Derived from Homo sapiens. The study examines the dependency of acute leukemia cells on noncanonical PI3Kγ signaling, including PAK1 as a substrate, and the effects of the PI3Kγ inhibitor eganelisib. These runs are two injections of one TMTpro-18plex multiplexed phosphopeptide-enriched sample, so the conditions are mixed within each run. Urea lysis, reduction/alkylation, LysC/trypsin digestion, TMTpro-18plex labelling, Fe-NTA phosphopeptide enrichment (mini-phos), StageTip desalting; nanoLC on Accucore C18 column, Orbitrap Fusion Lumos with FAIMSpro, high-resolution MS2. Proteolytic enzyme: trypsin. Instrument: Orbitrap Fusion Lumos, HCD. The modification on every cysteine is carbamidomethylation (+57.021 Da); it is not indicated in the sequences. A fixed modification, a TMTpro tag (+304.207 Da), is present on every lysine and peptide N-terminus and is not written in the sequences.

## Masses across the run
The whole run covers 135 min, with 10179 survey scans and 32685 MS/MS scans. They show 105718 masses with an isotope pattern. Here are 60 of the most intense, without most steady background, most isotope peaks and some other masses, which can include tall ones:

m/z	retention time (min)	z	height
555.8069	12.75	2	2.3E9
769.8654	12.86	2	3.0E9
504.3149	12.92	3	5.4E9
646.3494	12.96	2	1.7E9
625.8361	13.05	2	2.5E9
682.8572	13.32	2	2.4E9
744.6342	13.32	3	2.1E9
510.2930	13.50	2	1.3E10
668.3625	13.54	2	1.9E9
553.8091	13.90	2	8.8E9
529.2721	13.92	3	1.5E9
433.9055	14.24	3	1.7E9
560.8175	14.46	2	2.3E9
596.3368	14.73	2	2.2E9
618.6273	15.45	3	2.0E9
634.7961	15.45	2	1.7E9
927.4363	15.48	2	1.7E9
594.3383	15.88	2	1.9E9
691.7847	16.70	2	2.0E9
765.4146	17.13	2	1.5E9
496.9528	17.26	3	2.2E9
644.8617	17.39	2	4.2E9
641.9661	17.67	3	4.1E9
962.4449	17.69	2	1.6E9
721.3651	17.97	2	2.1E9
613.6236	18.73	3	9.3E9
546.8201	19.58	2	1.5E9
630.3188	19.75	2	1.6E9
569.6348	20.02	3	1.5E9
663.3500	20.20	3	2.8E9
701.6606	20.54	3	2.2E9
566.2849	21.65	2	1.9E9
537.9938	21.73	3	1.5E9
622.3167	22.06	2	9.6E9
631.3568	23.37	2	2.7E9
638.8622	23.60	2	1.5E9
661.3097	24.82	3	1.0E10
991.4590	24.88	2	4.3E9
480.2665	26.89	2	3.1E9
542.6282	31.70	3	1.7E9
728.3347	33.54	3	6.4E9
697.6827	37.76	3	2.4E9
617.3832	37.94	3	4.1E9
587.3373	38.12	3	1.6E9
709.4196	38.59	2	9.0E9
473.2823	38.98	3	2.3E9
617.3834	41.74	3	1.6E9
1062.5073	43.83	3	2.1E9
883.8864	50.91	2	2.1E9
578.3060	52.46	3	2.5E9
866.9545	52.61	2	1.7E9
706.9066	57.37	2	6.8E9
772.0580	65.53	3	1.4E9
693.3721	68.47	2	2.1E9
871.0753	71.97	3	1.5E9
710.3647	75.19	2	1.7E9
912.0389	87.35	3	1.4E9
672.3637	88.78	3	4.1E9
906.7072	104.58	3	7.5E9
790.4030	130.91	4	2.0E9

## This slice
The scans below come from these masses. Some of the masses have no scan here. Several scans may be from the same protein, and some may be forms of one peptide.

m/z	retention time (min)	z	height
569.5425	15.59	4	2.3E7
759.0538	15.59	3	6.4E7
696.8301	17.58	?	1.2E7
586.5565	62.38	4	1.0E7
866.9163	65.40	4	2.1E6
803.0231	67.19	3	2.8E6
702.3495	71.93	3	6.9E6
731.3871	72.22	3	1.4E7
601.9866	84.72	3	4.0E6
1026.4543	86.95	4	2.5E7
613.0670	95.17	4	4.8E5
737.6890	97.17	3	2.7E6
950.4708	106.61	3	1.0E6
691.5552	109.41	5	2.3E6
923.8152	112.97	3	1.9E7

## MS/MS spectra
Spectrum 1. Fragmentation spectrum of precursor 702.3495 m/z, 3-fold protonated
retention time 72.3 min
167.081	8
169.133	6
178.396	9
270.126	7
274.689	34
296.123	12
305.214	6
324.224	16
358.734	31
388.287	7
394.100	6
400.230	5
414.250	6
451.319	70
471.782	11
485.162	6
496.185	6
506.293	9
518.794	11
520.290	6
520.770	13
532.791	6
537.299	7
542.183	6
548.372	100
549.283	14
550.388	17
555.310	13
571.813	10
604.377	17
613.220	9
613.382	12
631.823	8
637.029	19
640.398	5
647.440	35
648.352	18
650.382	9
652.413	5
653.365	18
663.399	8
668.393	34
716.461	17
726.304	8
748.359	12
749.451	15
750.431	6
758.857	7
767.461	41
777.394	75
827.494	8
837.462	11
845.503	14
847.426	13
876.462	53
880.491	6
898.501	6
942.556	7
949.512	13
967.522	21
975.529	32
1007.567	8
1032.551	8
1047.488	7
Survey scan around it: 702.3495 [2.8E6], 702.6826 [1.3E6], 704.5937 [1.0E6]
Annotated peaks:
- y1, 451.319
- y2, 550.388
- y3, 647.440
- y3++, 324.224
- y6++, 520.770
- b2, 555.310
- b3, 668.393
- b4, 767.461
- b5, 898.501
- y4-H3PO4, 716.461
- y4-H3PO4++, 358.734
- y5-H3PO4, 845.503
- y6-H3PO4, 942.556
- y6-H3PO4++, 471.782
- b2-H2O, 537.299
- b3-H2O, 650.382
- b4-H2O, 749.451
- b5-H2O, 880.491
- b6-H3PO4, 967.522
- b6-H2O, 1047.488
- a3, 640.398
- int(S[+79.9663]PE), 394.100
- tag ion, 305.214
Putative IDs:
  SYIVMS[+79.9663]PES[+79.9663]PVK (prob. 98%)
Protein: Zinc finger and BTB domain-containing protein 44 (ZBTB44, Q8NCP5)

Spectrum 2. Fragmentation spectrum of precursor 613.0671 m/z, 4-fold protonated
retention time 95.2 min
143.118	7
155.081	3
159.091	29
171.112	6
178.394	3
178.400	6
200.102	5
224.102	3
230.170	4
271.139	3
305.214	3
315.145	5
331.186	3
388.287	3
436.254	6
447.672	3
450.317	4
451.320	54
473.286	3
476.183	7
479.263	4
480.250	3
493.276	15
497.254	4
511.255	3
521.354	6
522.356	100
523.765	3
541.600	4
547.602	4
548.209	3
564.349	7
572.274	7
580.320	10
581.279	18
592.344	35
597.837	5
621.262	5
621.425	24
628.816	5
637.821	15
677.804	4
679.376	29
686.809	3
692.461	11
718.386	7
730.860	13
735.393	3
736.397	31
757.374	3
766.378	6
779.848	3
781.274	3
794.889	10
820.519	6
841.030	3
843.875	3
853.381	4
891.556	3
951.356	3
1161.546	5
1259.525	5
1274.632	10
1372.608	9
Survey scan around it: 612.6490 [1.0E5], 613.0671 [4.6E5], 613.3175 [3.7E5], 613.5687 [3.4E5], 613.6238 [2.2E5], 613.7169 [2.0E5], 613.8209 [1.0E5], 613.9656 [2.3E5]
Annotated peaks:
- y1, 451.320
- y2, 522.356
- y3, 621.425
- y4, 692.461
- y6, 820.519
- y7, 891.556
- b1, 436.254
- b2, 493.276
- b3, 592.344
- b4, 679.376
- b5, 736.397
- b10, 1259.525
- b11, 1372.608
- b5-H2O, 718.386
- b10-H3PO4, 1161.546
- b11-H3PO4, 1274.632
- a3, 564.349
- int(AV-CO), 143.118
- int(GP), 155.081
- int(AV), 171.112
- int(AGA), 200.102
- int(AGAA), 271.139
- int(WAG), 315.145
- imm. W, 159.091
- tag ion, 305.214
Putative IDs:
  MGVSGPS[+79.9663]GSDLWAGAAVAK (prob. 90%)
  MGVSGPSGS[+79.9663]DLWAGAAVAK (prob. 10%)
Protein: PAS domain-containing serine/threonine-protein kinase (PASK, Q96RG2)

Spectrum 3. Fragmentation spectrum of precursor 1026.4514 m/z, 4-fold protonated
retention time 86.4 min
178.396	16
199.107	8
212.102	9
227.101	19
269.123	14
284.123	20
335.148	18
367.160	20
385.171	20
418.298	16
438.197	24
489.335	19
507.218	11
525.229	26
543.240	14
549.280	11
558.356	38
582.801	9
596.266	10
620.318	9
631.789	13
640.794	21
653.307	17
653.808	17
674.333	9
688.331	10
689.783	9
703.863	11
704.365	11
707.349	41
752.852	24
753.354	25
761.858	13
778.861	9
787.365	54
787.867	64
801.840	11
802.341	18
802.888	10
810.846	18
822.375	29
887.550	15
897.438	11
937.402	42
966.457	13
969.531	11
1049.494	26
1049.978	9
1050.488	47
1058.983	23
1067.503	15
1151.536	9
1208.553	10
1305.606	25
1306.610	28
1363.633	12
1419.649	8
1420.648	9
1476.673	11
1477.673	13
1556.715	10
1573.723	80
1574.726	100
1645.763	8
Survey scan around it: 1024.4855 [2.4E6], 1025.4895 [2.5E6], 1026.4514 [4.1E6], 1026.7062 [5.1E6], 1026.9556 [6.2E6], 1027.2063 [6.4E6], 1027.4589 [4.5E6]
Annotated peaks: no ion series assigned
Putative IDs: no peptide assigned

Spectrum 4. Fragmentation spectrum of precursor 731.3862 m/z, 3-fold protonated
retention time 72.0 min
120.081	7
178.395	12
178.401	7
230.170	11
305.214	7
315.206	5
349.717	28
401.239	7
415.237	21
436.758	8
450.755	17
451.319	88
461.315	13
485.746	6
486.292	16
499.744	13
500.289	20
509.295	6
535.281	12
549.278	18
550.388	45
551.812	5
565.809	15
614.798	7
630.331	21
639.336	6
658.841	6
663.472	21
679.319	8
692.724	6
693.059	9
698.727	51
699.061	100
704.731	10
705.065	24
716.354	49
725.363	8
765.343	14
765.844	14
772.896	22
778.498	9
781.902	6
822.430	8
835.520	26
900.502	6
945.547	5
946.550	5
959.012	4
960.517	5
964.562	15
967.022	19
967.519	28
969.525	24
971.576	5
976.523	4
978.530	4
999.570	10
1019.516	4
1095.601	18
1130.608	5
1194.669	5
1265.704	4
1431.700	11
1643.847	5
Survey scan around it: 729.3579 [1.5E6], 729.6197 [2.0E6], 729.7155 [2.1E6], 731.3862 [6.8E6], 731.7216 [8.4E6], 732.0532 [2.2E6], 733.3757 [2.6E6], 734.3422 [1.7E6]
Annotated peaks:
- y1, 451.319
- y2, 550.388
- y3, 663.472
- y4, 778.498
- y5, 835.520
- y6, 964.562
- y7, 1095.601
- y8, 1194.669
- y9, 1265.704
- b1, 461.315
- b3++, 315.206
- b6++, 499.744
- b7++, 549.278
- b8++, 614.798
- b9++, 679.319
- b11++, 765.343
- y6-H2O, 946.550
- b4-H3PO4++, 349.717
- b5-H3PO4++, 415.237
- b6-H3PO4, 900.502
- b6-H3PO4++, 450.755
- b7-H3PO4, 999.570
- b7-H3PO4++, 500.289
- b8-H3PO4, 1130.608
- b8-H3PO4++, 565.809
- b9-H3PO4++, 630.331
- b10-H3PO4++, 658.841
- b11-H3PO4, 1431.700
- b11-H3PO4++, 716.354
- b12-H3PO4++, 772.896
- b13-H3PO4, 1643.847
- b13-H3PO4++, 822.430
- precursor-H3PO4+++, 698.727
- tag ion, 305.214
- precursor-H3PO4+++ M+1, 699.061
- b11++ M+1, 765.844
Putative IDs:
  RPAS[+79.9663]MAVMEGDLVK (prob. 99%)
Protein: Rho GTPase-activating protein 17 (ARHGAP17, Q68EM7)

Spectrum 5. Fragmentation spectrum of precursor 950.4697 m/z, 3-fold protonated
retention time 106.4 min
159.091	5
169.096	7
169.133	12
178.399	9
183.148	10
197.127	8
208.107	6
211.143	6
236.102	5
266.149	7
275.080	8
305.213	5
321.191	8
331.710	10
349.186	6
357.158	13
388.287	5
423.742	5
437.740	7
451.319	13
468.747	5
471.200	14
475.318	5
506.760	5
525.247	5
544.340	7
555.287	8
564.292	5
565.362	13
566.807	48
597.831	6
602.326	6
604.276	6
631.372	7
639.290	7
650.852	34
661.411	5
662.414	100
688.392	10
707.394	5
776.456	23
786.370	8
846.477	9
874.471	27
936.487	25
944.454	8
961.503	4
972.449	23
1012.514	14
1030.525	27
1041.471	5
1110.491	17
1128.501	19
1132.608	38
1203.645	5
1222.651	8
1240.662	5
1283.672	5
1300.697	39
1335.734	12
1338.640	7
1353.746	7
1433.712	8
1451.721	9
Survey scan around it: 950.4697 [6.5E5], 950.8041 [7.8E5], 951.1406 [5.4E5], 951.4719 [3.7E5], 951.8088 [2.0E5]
Annotated peaks:
- y1, 451.319
- y2, 565.362
- y3, 662.414
- y3++, 331.710
- y4, 776.456
- y5, 936.487
- y5++, 468.747
- y7, 1132.608
- y7++, 566.807
- y8, 1203.645
- y8++, 602.326
- y9, 1300.697
- y9++, 650.852
- y10++, 707.394
- b2, 475.318
- b5, 786.370
- b6, 972.449
- y9-NH3, 1283.672
- b3-H3PO4, 544.340
- b4-H3PO4, 631.372
- b5-H3PO4, 688.392
- b6-H3PO4, 874.471
- b7-H3PO4, 961.503
- b7-H2O, 1041.471
- b8-H3PO4, 1128.501
- b10-H3PO4, 1338.640
- b11-H3PO4, 1451.721
- a6, 944.454
- int(PA), 169.096
- int(PV-CO), 169.133
- int(PL-CO), 183.148
- int(PV), 197.127
- int(PL), 211.143
- int(PAP), 266.149
- int(CN), 275.080
- int(PVC), 357.158
- int(PVCN), 471.200
- int(PAPVC), 525.247
- int(PAPVCN), 639.290
- imm. W, 159.091
- tag ion, 305.213
Putative IDs:
  GLS[+79.9663]SGWSS[+79.9663]PLLPAPVCNPNK (prob. 70%)
  GLSS[+79.9663]GWSS[+79.9663]PLLPAPVCNPNK (prob. 25%)
Protein: PAS domain-containing serine/threonine-protein kinase (PASK, Q96RG2)

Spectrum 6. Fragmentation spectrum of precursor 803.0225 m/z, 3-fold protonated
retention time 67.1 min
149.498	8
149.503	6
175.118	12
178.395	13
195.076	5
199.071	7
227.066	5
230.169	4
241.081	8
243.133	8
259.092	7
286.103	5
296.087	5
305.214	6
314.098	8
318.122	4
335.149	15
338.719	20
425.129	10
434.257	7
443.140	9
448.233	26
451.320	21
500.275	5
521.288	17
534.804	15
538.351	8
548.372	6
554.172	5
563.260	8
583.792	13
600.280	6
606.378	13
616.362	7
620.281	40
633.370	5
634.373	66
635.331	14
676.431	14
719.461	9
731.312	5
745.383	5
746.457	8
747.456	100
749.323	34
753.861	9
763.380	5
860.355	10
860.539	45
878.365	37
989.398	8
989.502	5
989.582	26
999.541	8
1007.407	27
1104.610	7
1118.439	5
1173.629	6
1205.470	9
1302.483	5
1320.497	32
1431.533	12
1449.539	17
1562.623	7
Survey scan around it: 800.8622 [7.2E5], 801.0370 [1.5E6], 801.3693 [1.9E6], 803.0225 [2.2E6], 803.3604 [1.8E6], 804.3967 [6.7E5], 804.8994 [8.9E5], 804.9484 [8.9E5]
Annotated peaks:
- y1, 175.118
- y2, 335.149
- y3, 448.233
- y4, 563.260
- y5, 620.281
- y6, 749.323
- y7, 878.365
- y8, 1007.407
- b1, 434.257
- b2, 521.288
- b3, 634.373
- b4, 747.456
- b5, 860.539
- b6, 989.582
- b7, 1104.610
- y2-NH3, 318.122
- y6-H2O, 731.312
- y7-H2O, 860.355
- y8-H2O, 989.398
- y9-H2O, 1118.439
- y10-H3PO4, 1205.470
- y11-H3PO4, 1320.497
- y12-H3PO4, 1449.539
- y13-H3PO4, 1562.623
- b3-H2O, 616.362
- b8-H3PO4, 1173.629
- a3, 606.378
- a4, 719.461
- int(EE-H2O), 241.081
- int(LE), 243.133
- int(EE), 259.092
- tag ion, 305.214
Putative IDs:
  ESLLLEDS[+79.9663]EEEEGDLCR (prob. 99%)
Protein: E3 ubiquitin-protein ligase MARCHF7 (MARCHF7, Q9H992)

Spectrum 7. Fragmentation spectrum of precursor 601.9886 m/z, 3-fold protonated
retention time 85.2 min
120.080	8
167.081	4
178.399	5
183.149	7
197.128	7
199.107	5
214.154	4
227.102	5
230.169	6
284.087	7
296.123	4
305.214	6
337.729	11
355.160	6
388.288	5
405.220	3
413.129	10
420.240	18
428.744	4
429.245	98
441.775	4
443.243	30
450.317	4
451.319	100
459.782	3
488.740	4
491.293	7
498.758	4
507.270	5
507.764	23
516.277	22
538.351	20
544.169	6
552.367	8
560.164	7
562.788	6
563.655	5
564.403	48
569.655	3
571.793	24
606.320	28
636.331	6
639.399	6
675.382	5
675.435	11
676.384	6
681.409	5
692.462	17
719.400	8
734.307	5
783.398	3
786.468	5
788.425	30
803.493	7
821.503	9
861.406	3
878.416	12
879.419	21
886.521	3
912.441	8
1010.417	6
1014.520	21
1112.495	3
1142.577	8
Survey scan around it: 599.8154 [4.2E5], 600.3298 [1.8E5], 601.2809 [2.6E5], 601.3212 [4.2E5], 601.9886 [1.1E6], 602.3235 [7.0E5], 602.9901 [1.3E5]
Annotated peaks:
- y1, 451.319
- y2, 564.403
- y3, 692.462
- y4, 821.503
- y5++, 459.782
- b1, 491.293
- b2, 606.320
- b3, 719.400
- b6, 1112.495
- y3-NH3, 675.435
- y4-H2O, 803.493
- b4-H3PO4, 788.425
- b6-H3PO4, 1014.520
- b7-H3PO4, 1142.577
- int(PEQ), 355.160
- tag ion, 305.214
Putative IDs:
  WDLS[+79.9663]PEQIK (prob. 99%)
Protein: Neurolysin, mitochondrial (NLN, Q9BYT8)

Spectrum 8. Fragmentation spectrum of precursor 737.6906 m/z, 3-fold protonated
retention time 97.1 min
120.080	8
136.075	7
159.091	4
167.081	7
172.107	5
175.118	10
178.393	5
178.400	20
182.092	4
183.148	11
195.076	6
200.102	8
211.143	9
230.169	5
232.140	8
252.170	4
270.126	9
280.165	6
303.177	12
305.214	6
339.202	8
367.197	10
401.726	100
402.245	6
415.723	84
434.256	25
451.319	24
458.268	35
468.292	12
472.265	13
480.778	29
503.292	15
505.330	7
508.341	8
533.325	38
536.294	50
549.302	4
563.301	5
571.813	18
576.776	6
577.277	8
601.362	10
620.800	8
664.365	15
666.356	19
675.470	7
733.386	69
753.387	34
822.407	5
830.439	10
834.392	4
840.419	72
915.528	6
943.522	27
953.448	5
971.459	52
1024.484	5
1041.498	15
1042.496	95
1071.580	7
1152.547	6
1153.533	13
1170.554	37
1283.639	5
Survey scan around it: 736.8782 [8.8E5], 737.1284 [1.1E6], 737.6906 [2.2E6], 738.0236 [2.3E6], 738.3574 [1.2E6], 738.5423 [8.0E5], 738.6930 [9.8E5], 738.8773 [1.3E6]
Annotated peaks:
- y1, 175.118
- y2, 232.140
- y3, 303.177
- y4, 402.245
- y5, 503.292
- y6, 666.356
- y7, 753.387
- y8, 840.419
- y9, 971.459
- y10, 1042.496
- y11, 1170.554
- y12, 1283.639
- b1, 434.256
- b2, 533.325
- b3, 664.365
- b6, 1041.498
- y8-H2O, 822.407
- y9-H2O, 953.448
- y10-H2O, 1024.484
- y11-NH3, 1153.533
- y11-H2O++, 576.776
- b4-H3PO4, 733.386
- b5-H3PO4, 830.439
- b6-H3PO4, 943.522
- b7-H3PO4, 1071.580
- a2, 505.330
- int(QA-CO), 172.107
- int(PL-CO), 183.148
- int(QA), 200.102
- int(PL), 211.143
- int(PLQ), 339.202
- imm. Y, 136.075
- tag ion, 305.214
- y11-H2O++ M+1, 577.277
Putative IDs:
  EVMS[+79.9663]PLQAMSSYTVAGR (prob. 99%)
Protein: Neurolysin, mitochondrial (NLN, Q9BYT8)

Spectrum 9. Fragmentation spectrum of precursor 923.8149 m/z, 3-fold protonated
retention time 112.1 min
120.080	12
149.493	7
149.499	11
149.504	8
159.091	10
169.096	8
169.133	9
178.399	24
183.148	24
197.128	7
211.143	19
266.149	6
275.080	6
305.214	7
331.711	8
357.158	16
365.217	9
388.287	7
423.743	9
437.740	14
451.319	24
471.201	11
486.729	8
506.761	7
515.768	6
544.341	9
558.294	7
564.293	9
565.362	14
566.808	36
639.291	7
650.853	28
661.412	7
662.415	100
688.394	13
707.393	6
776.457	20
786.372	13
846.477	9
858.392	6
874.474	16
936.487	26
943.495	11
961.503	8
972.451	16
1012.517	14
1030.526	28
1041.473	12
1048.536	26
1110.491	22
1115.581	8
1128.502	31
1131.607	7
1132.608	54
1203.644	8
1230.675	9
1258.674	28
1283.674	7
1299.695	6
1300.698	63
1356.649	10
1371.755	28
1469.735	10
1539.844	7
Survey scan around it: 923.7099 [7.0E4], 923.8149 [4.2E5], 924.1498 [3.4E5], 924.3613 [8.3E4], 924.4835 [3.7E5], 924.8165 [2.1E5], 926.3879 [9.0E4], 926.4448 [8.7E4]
Annotated peaks:
- y1, 451.319
- y2, 565.362
- y3, 662.415
- y3++, 331.711
- y4, 776.457
- y5, 936.487
- y7, 1132.608
- y7++, 566.808
- y8, 1203.644
- y9, 1300.698
- y9++, 650.853
- y10++, 707.393
- b5, 786.372
- b6, 972.451
- b10, 1356.649
- b11, 1469.735
- y7-NH3, 1115.581
- y7-NH3++, 558.294
- y9-NH3, 1283.674
- b3-H3PO4, 544.341
- b5-H3PO4, 688.394
- b6-H3PO4, 874.474
- b7-H3PO4, 961.503
- b7-H2O, 1041.473
- b8-H3PO4, 1048.536
- b8-H2O, 1128.502
- b10-H3PO4, 1258.674
- b11-H3PO4, 1371.755
- b13-H3PO4, 1539.844
- int(PA), 169.096
- int(PV-CO), 169.133
- int(PL-CO), 183.148
- int(PV), 197.128
- int(PL), 211.143
- int(PAP), 266.149
- int(CN), 275.080
- int(PVC), 357.158
- int(PAPV), 365.217
- int(PVCN), 471.201
- int(PAPVCN), 639.291
- imm. W, 159.091
- tag ion, 305.214
Putative IDs:
  GLS[+79.9663]SGWSSPLLPAPVCNPNK (prob. 80%)
  GLSS[+79.9663]GWSSPLLPAPVCNPNK (prob. 20%)
Protein: PAS domain-containing serine/threonine-protein kinase (PASK, Q96RG2)

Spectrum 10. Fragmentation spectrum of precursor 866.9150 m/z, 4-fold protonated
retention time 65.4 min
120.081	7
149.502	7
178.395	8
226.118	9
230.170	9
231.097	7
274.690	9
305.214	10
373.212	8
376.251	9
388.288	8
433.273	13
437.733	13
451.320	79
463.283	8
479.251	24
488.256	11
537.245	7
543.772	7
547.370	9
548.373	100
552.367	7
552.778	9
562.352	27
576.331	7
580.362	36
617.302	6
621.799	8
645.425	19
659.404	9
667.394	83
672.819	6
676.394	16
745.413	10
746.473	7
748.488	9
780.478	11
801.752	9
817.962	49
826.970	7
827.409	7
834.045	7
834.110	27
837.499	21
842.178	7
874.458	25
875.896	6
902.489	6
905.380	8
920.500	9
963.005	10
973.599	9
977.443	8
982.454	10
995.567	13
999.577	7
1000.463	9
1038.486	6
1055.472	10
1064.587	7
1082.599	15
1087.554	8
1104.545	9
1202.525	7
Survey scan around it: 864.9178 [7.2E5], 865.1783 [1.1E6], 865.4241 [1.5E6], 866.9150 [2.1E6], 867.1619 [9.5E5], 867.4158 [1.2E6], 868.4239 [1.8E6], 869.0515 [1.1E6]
Annotated peaks:
- y1, 451.320
- y2, 580.362
- y3, 667.394
- y4, 780.478
- y5, 837.499
- y7, 995.567
- y8, 1082.599
- y18++, 1087.554
- b1, 376.251
- b2, 463.283
- b3, 562.352
- b4, 676.394
- b8, 1202.525
- y8-H2O, 1064.587
- b5-H3PO4, 745.413
- b6-H3PO4, 874.458
- b7-H2O, 1055.472
- b8-H3PO4, 1104.545
- int(ET), 231.097
- imm. F, 120.081
- tag ion, 305.214
Putative IDs:
  ASVNS[+79.9663]ETESSFNINENTTASGTGLSEK with an M+2 precursor (prob. 45%)
  ASVNS[+79.9663]ETESSFNINEN[+0.9840]TTASGTGLSEK with an M+1 precursor (prob. 20%)
  ASVNS[+79.9663]ETESSFNIN[+0.9840]ENTTASGTGLSEK with an M+1 precursor (prob. 20%)
  ASVNS[+79.9663]ETESSFN[+0.9840]INENTTASGTGLSEK with an M+1 precursor (prob. 10%)
Protein: mRNA cap guanine-N(7) methyltransferase (RNMT, O43148)

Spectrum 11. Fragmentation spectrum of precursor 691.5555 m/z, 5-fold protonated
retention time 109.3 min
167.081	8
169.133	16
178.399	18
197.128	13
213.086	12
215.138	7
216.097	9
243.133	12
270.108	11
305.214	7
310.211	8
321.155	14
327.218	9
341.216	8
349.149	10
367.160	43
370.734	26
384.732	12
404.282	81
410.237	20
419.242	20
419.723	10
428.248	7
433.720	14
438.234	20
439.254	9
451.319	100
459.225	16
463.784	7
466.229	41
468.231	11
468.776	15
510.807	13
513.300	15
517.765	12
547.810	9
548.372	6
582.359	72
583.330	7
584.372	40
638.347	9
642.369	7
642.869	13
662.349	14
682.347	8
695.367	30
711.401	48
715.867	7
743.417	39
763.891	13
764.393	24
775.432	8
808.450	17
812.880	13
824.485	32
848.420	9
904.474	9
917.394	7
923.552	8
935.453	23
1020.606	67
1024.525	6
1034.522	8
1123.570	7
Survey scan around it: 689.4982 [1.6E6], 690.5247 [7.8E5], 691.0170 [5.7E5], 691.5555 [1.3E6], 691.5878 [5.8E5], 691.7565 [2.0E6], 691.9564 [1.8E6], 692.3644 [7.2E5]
Annotated peaks:
- y1, 451.319
- y2, 582.359
- y3, 711.401
- y4, 824.485
- y5, 923.552
- y6, 1020.606
- y6++, 510.807
- y11++, 743.417
- b1, 404.282
- b3, 682.347
- b8, 1123.570
- b3-H3PO4, 584.372
- b5-H2O, 848.420
- b6-H2O, 935.453
- b7-H2O, 1034.522
- int(VP-CO), 169.133
- int(VP), 197.128
- int(PD), 213.086
- int(LE-CO), 215.138
- int(TN), 216.097
- int(LE), 243.133
- int(GPD), 270.108
- int(PVL), 310.211
- int(PGPD), 367.160
- int(PVLE), 439.254
- int(PGPDV), 466.229
- tag ion, 305.214
Putative IDs:
  VPT[+79.9663]PSSVASAETNSQQPGPDVPVLEMK (prob. 90%)
Protein: CREB-binding protein (CREBBP, Q92793)

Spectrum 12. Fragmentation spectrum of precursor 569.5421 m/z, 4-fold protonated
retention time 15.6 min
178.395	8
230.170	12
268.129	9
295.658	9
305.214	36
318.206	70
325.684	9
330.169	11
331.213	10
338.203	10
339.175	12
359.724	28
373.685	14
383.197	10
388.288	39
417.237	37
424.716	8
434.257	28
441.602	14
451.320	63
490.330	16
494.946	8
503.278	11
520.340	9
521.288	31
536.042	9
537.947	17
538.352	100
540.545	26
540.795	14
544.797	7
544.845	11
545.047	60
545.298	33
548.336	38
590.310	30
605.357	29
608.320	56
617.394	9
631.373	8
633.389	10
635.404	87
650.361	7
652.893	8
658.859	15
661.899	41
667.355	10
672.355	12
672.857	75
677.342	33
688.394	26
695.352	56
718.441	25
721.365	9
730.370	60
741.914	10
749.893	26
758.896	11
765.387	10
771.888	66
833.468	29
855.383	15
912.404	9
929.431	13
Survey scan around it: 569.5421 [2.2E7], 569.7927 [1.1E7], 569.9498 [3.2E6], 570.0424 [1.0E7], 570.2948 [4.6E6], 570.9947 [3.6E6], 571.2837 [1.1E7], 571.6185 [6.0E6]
Annotated peaks:
- y1, 451.320
- y2, 538.352
- y3, 635.404
- y3++, 318.206
- b1, 434.257
- b2, 521.288
- b3, 608.320
- b4, 695.352
- b5, 855.383
- b6, 912.404
- b7++, 672.857
- b8++, 730.370
- y2-H2O, 520.340
- y3-H2O, 617.394
- y4-H3PO4, 718.441
- y4-H3PO4++, 359.724
- y5-H3PO4, 833.468
- y5-H3PO4++, 417.237
- y6-H3PO4++, 633.389
- y7-H3PO4++, 661.899
- y8-H3PO4++, 741.914
- b2-H2O, 503.278
- b3-H2O, 590.310
- b4-H2O, 677.342
- b8-H2O++, 721.365
- b9-H3PO4++, 771.888
- a4, 667.355
- precursor-H3PO4++++, 545.047
- int(GK), 490.330
- int(KD), 548.336
- int(GKD), 605.357
- int(CGK), 650.361
- int(CGKD), 765.387
- tag ion, 305.214
- precursor-H3PO4++++ M+1, 545.298
Putative IDs:
  ESSSCGKDT[+79.9663]PSK (prob. 99%)
Protein: mRNA cap guanine-N(7) methyltransferase (RNMT, O43148)

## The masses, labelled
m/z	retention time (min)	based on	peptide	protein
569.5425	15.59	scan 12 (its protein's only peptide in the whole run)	ESSSCGKDT[+79.9663]PSK	RNMT (rests on one peptide)
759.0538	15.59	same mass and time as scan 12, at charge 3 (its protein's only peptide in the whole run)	ESSSCGKDT[+79.9663]PSK	RNMT (rests on one peptide)
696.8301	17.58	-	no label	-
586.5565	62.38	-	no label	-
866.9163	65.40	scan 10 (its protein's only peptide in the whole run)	ASVNS[+79.9663]ETESSFNINENTTASGTGLSEK with an M+2 precursor (uncertain)	RNMT (rests on one peptide)
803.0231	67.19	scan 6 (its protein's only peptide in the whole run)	ESLLLEDS[+79.9663]EEEEGDLCR	MARCHF7 (rests on one peptide)
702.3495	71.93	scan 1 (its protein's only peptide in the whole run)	SYIVMS[+79.9663]PES[+79.9663]PVK	ZBTB44 (rests on one peptide)
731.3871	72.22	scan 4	RPAS[+79.9663]MAVMEGDLVK	ARHGAP17
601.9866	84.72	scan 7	WDLS[+79.9663]PEQIK	NLN
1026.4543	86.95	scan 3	no label	-
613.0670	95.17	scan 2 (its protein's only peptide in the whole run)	MGVSGPS[+79.9663]GSDLWAGAAVAK (site uncertain)	PASK (rests on one peptide)
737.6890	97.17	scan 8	EVMS[+79.9663]PLQAMSSYTVAGR	NLN
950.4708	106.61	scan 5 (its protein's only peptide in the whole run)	GLS[+79.9663]SGWSS[+79.9663]PLLPAPVCNPNK (site uncertain)	PASK (rests on one peptide)
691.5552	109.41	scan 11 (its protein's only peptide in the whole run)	VPT[+79.9663]PSSVASAETNSQQPGPDVPVLEMK	CREBBP (rests on one peptide)
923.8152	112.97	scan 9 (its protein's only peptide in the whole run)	GLS[+79.9663]SGWSSPLLPAPVCNPNK (site uncertain)	PASK (rests on one peptide)

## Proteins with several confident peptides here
- Scans 2, 5 and 9: 2 peptides of PAS domain-containing serine/threonine-protein kinase (PASK, Q96RG2). These scans cover residues 113-132 and 576-594 of its 1323 residues.
- Scans 7 and 8: 2 peptides of Neurolysin, mitochondrial (NLN, Q9BYT8). These scans cover residues 29-45 and 50-58 of its 704 residues.
- Scans 10 and 12: 2 peptides of mRNA cap guanine-N(7) methyltransferase (RNMT, O43148). These scans cover residues 20-46 and 69-80 of its 476 residues.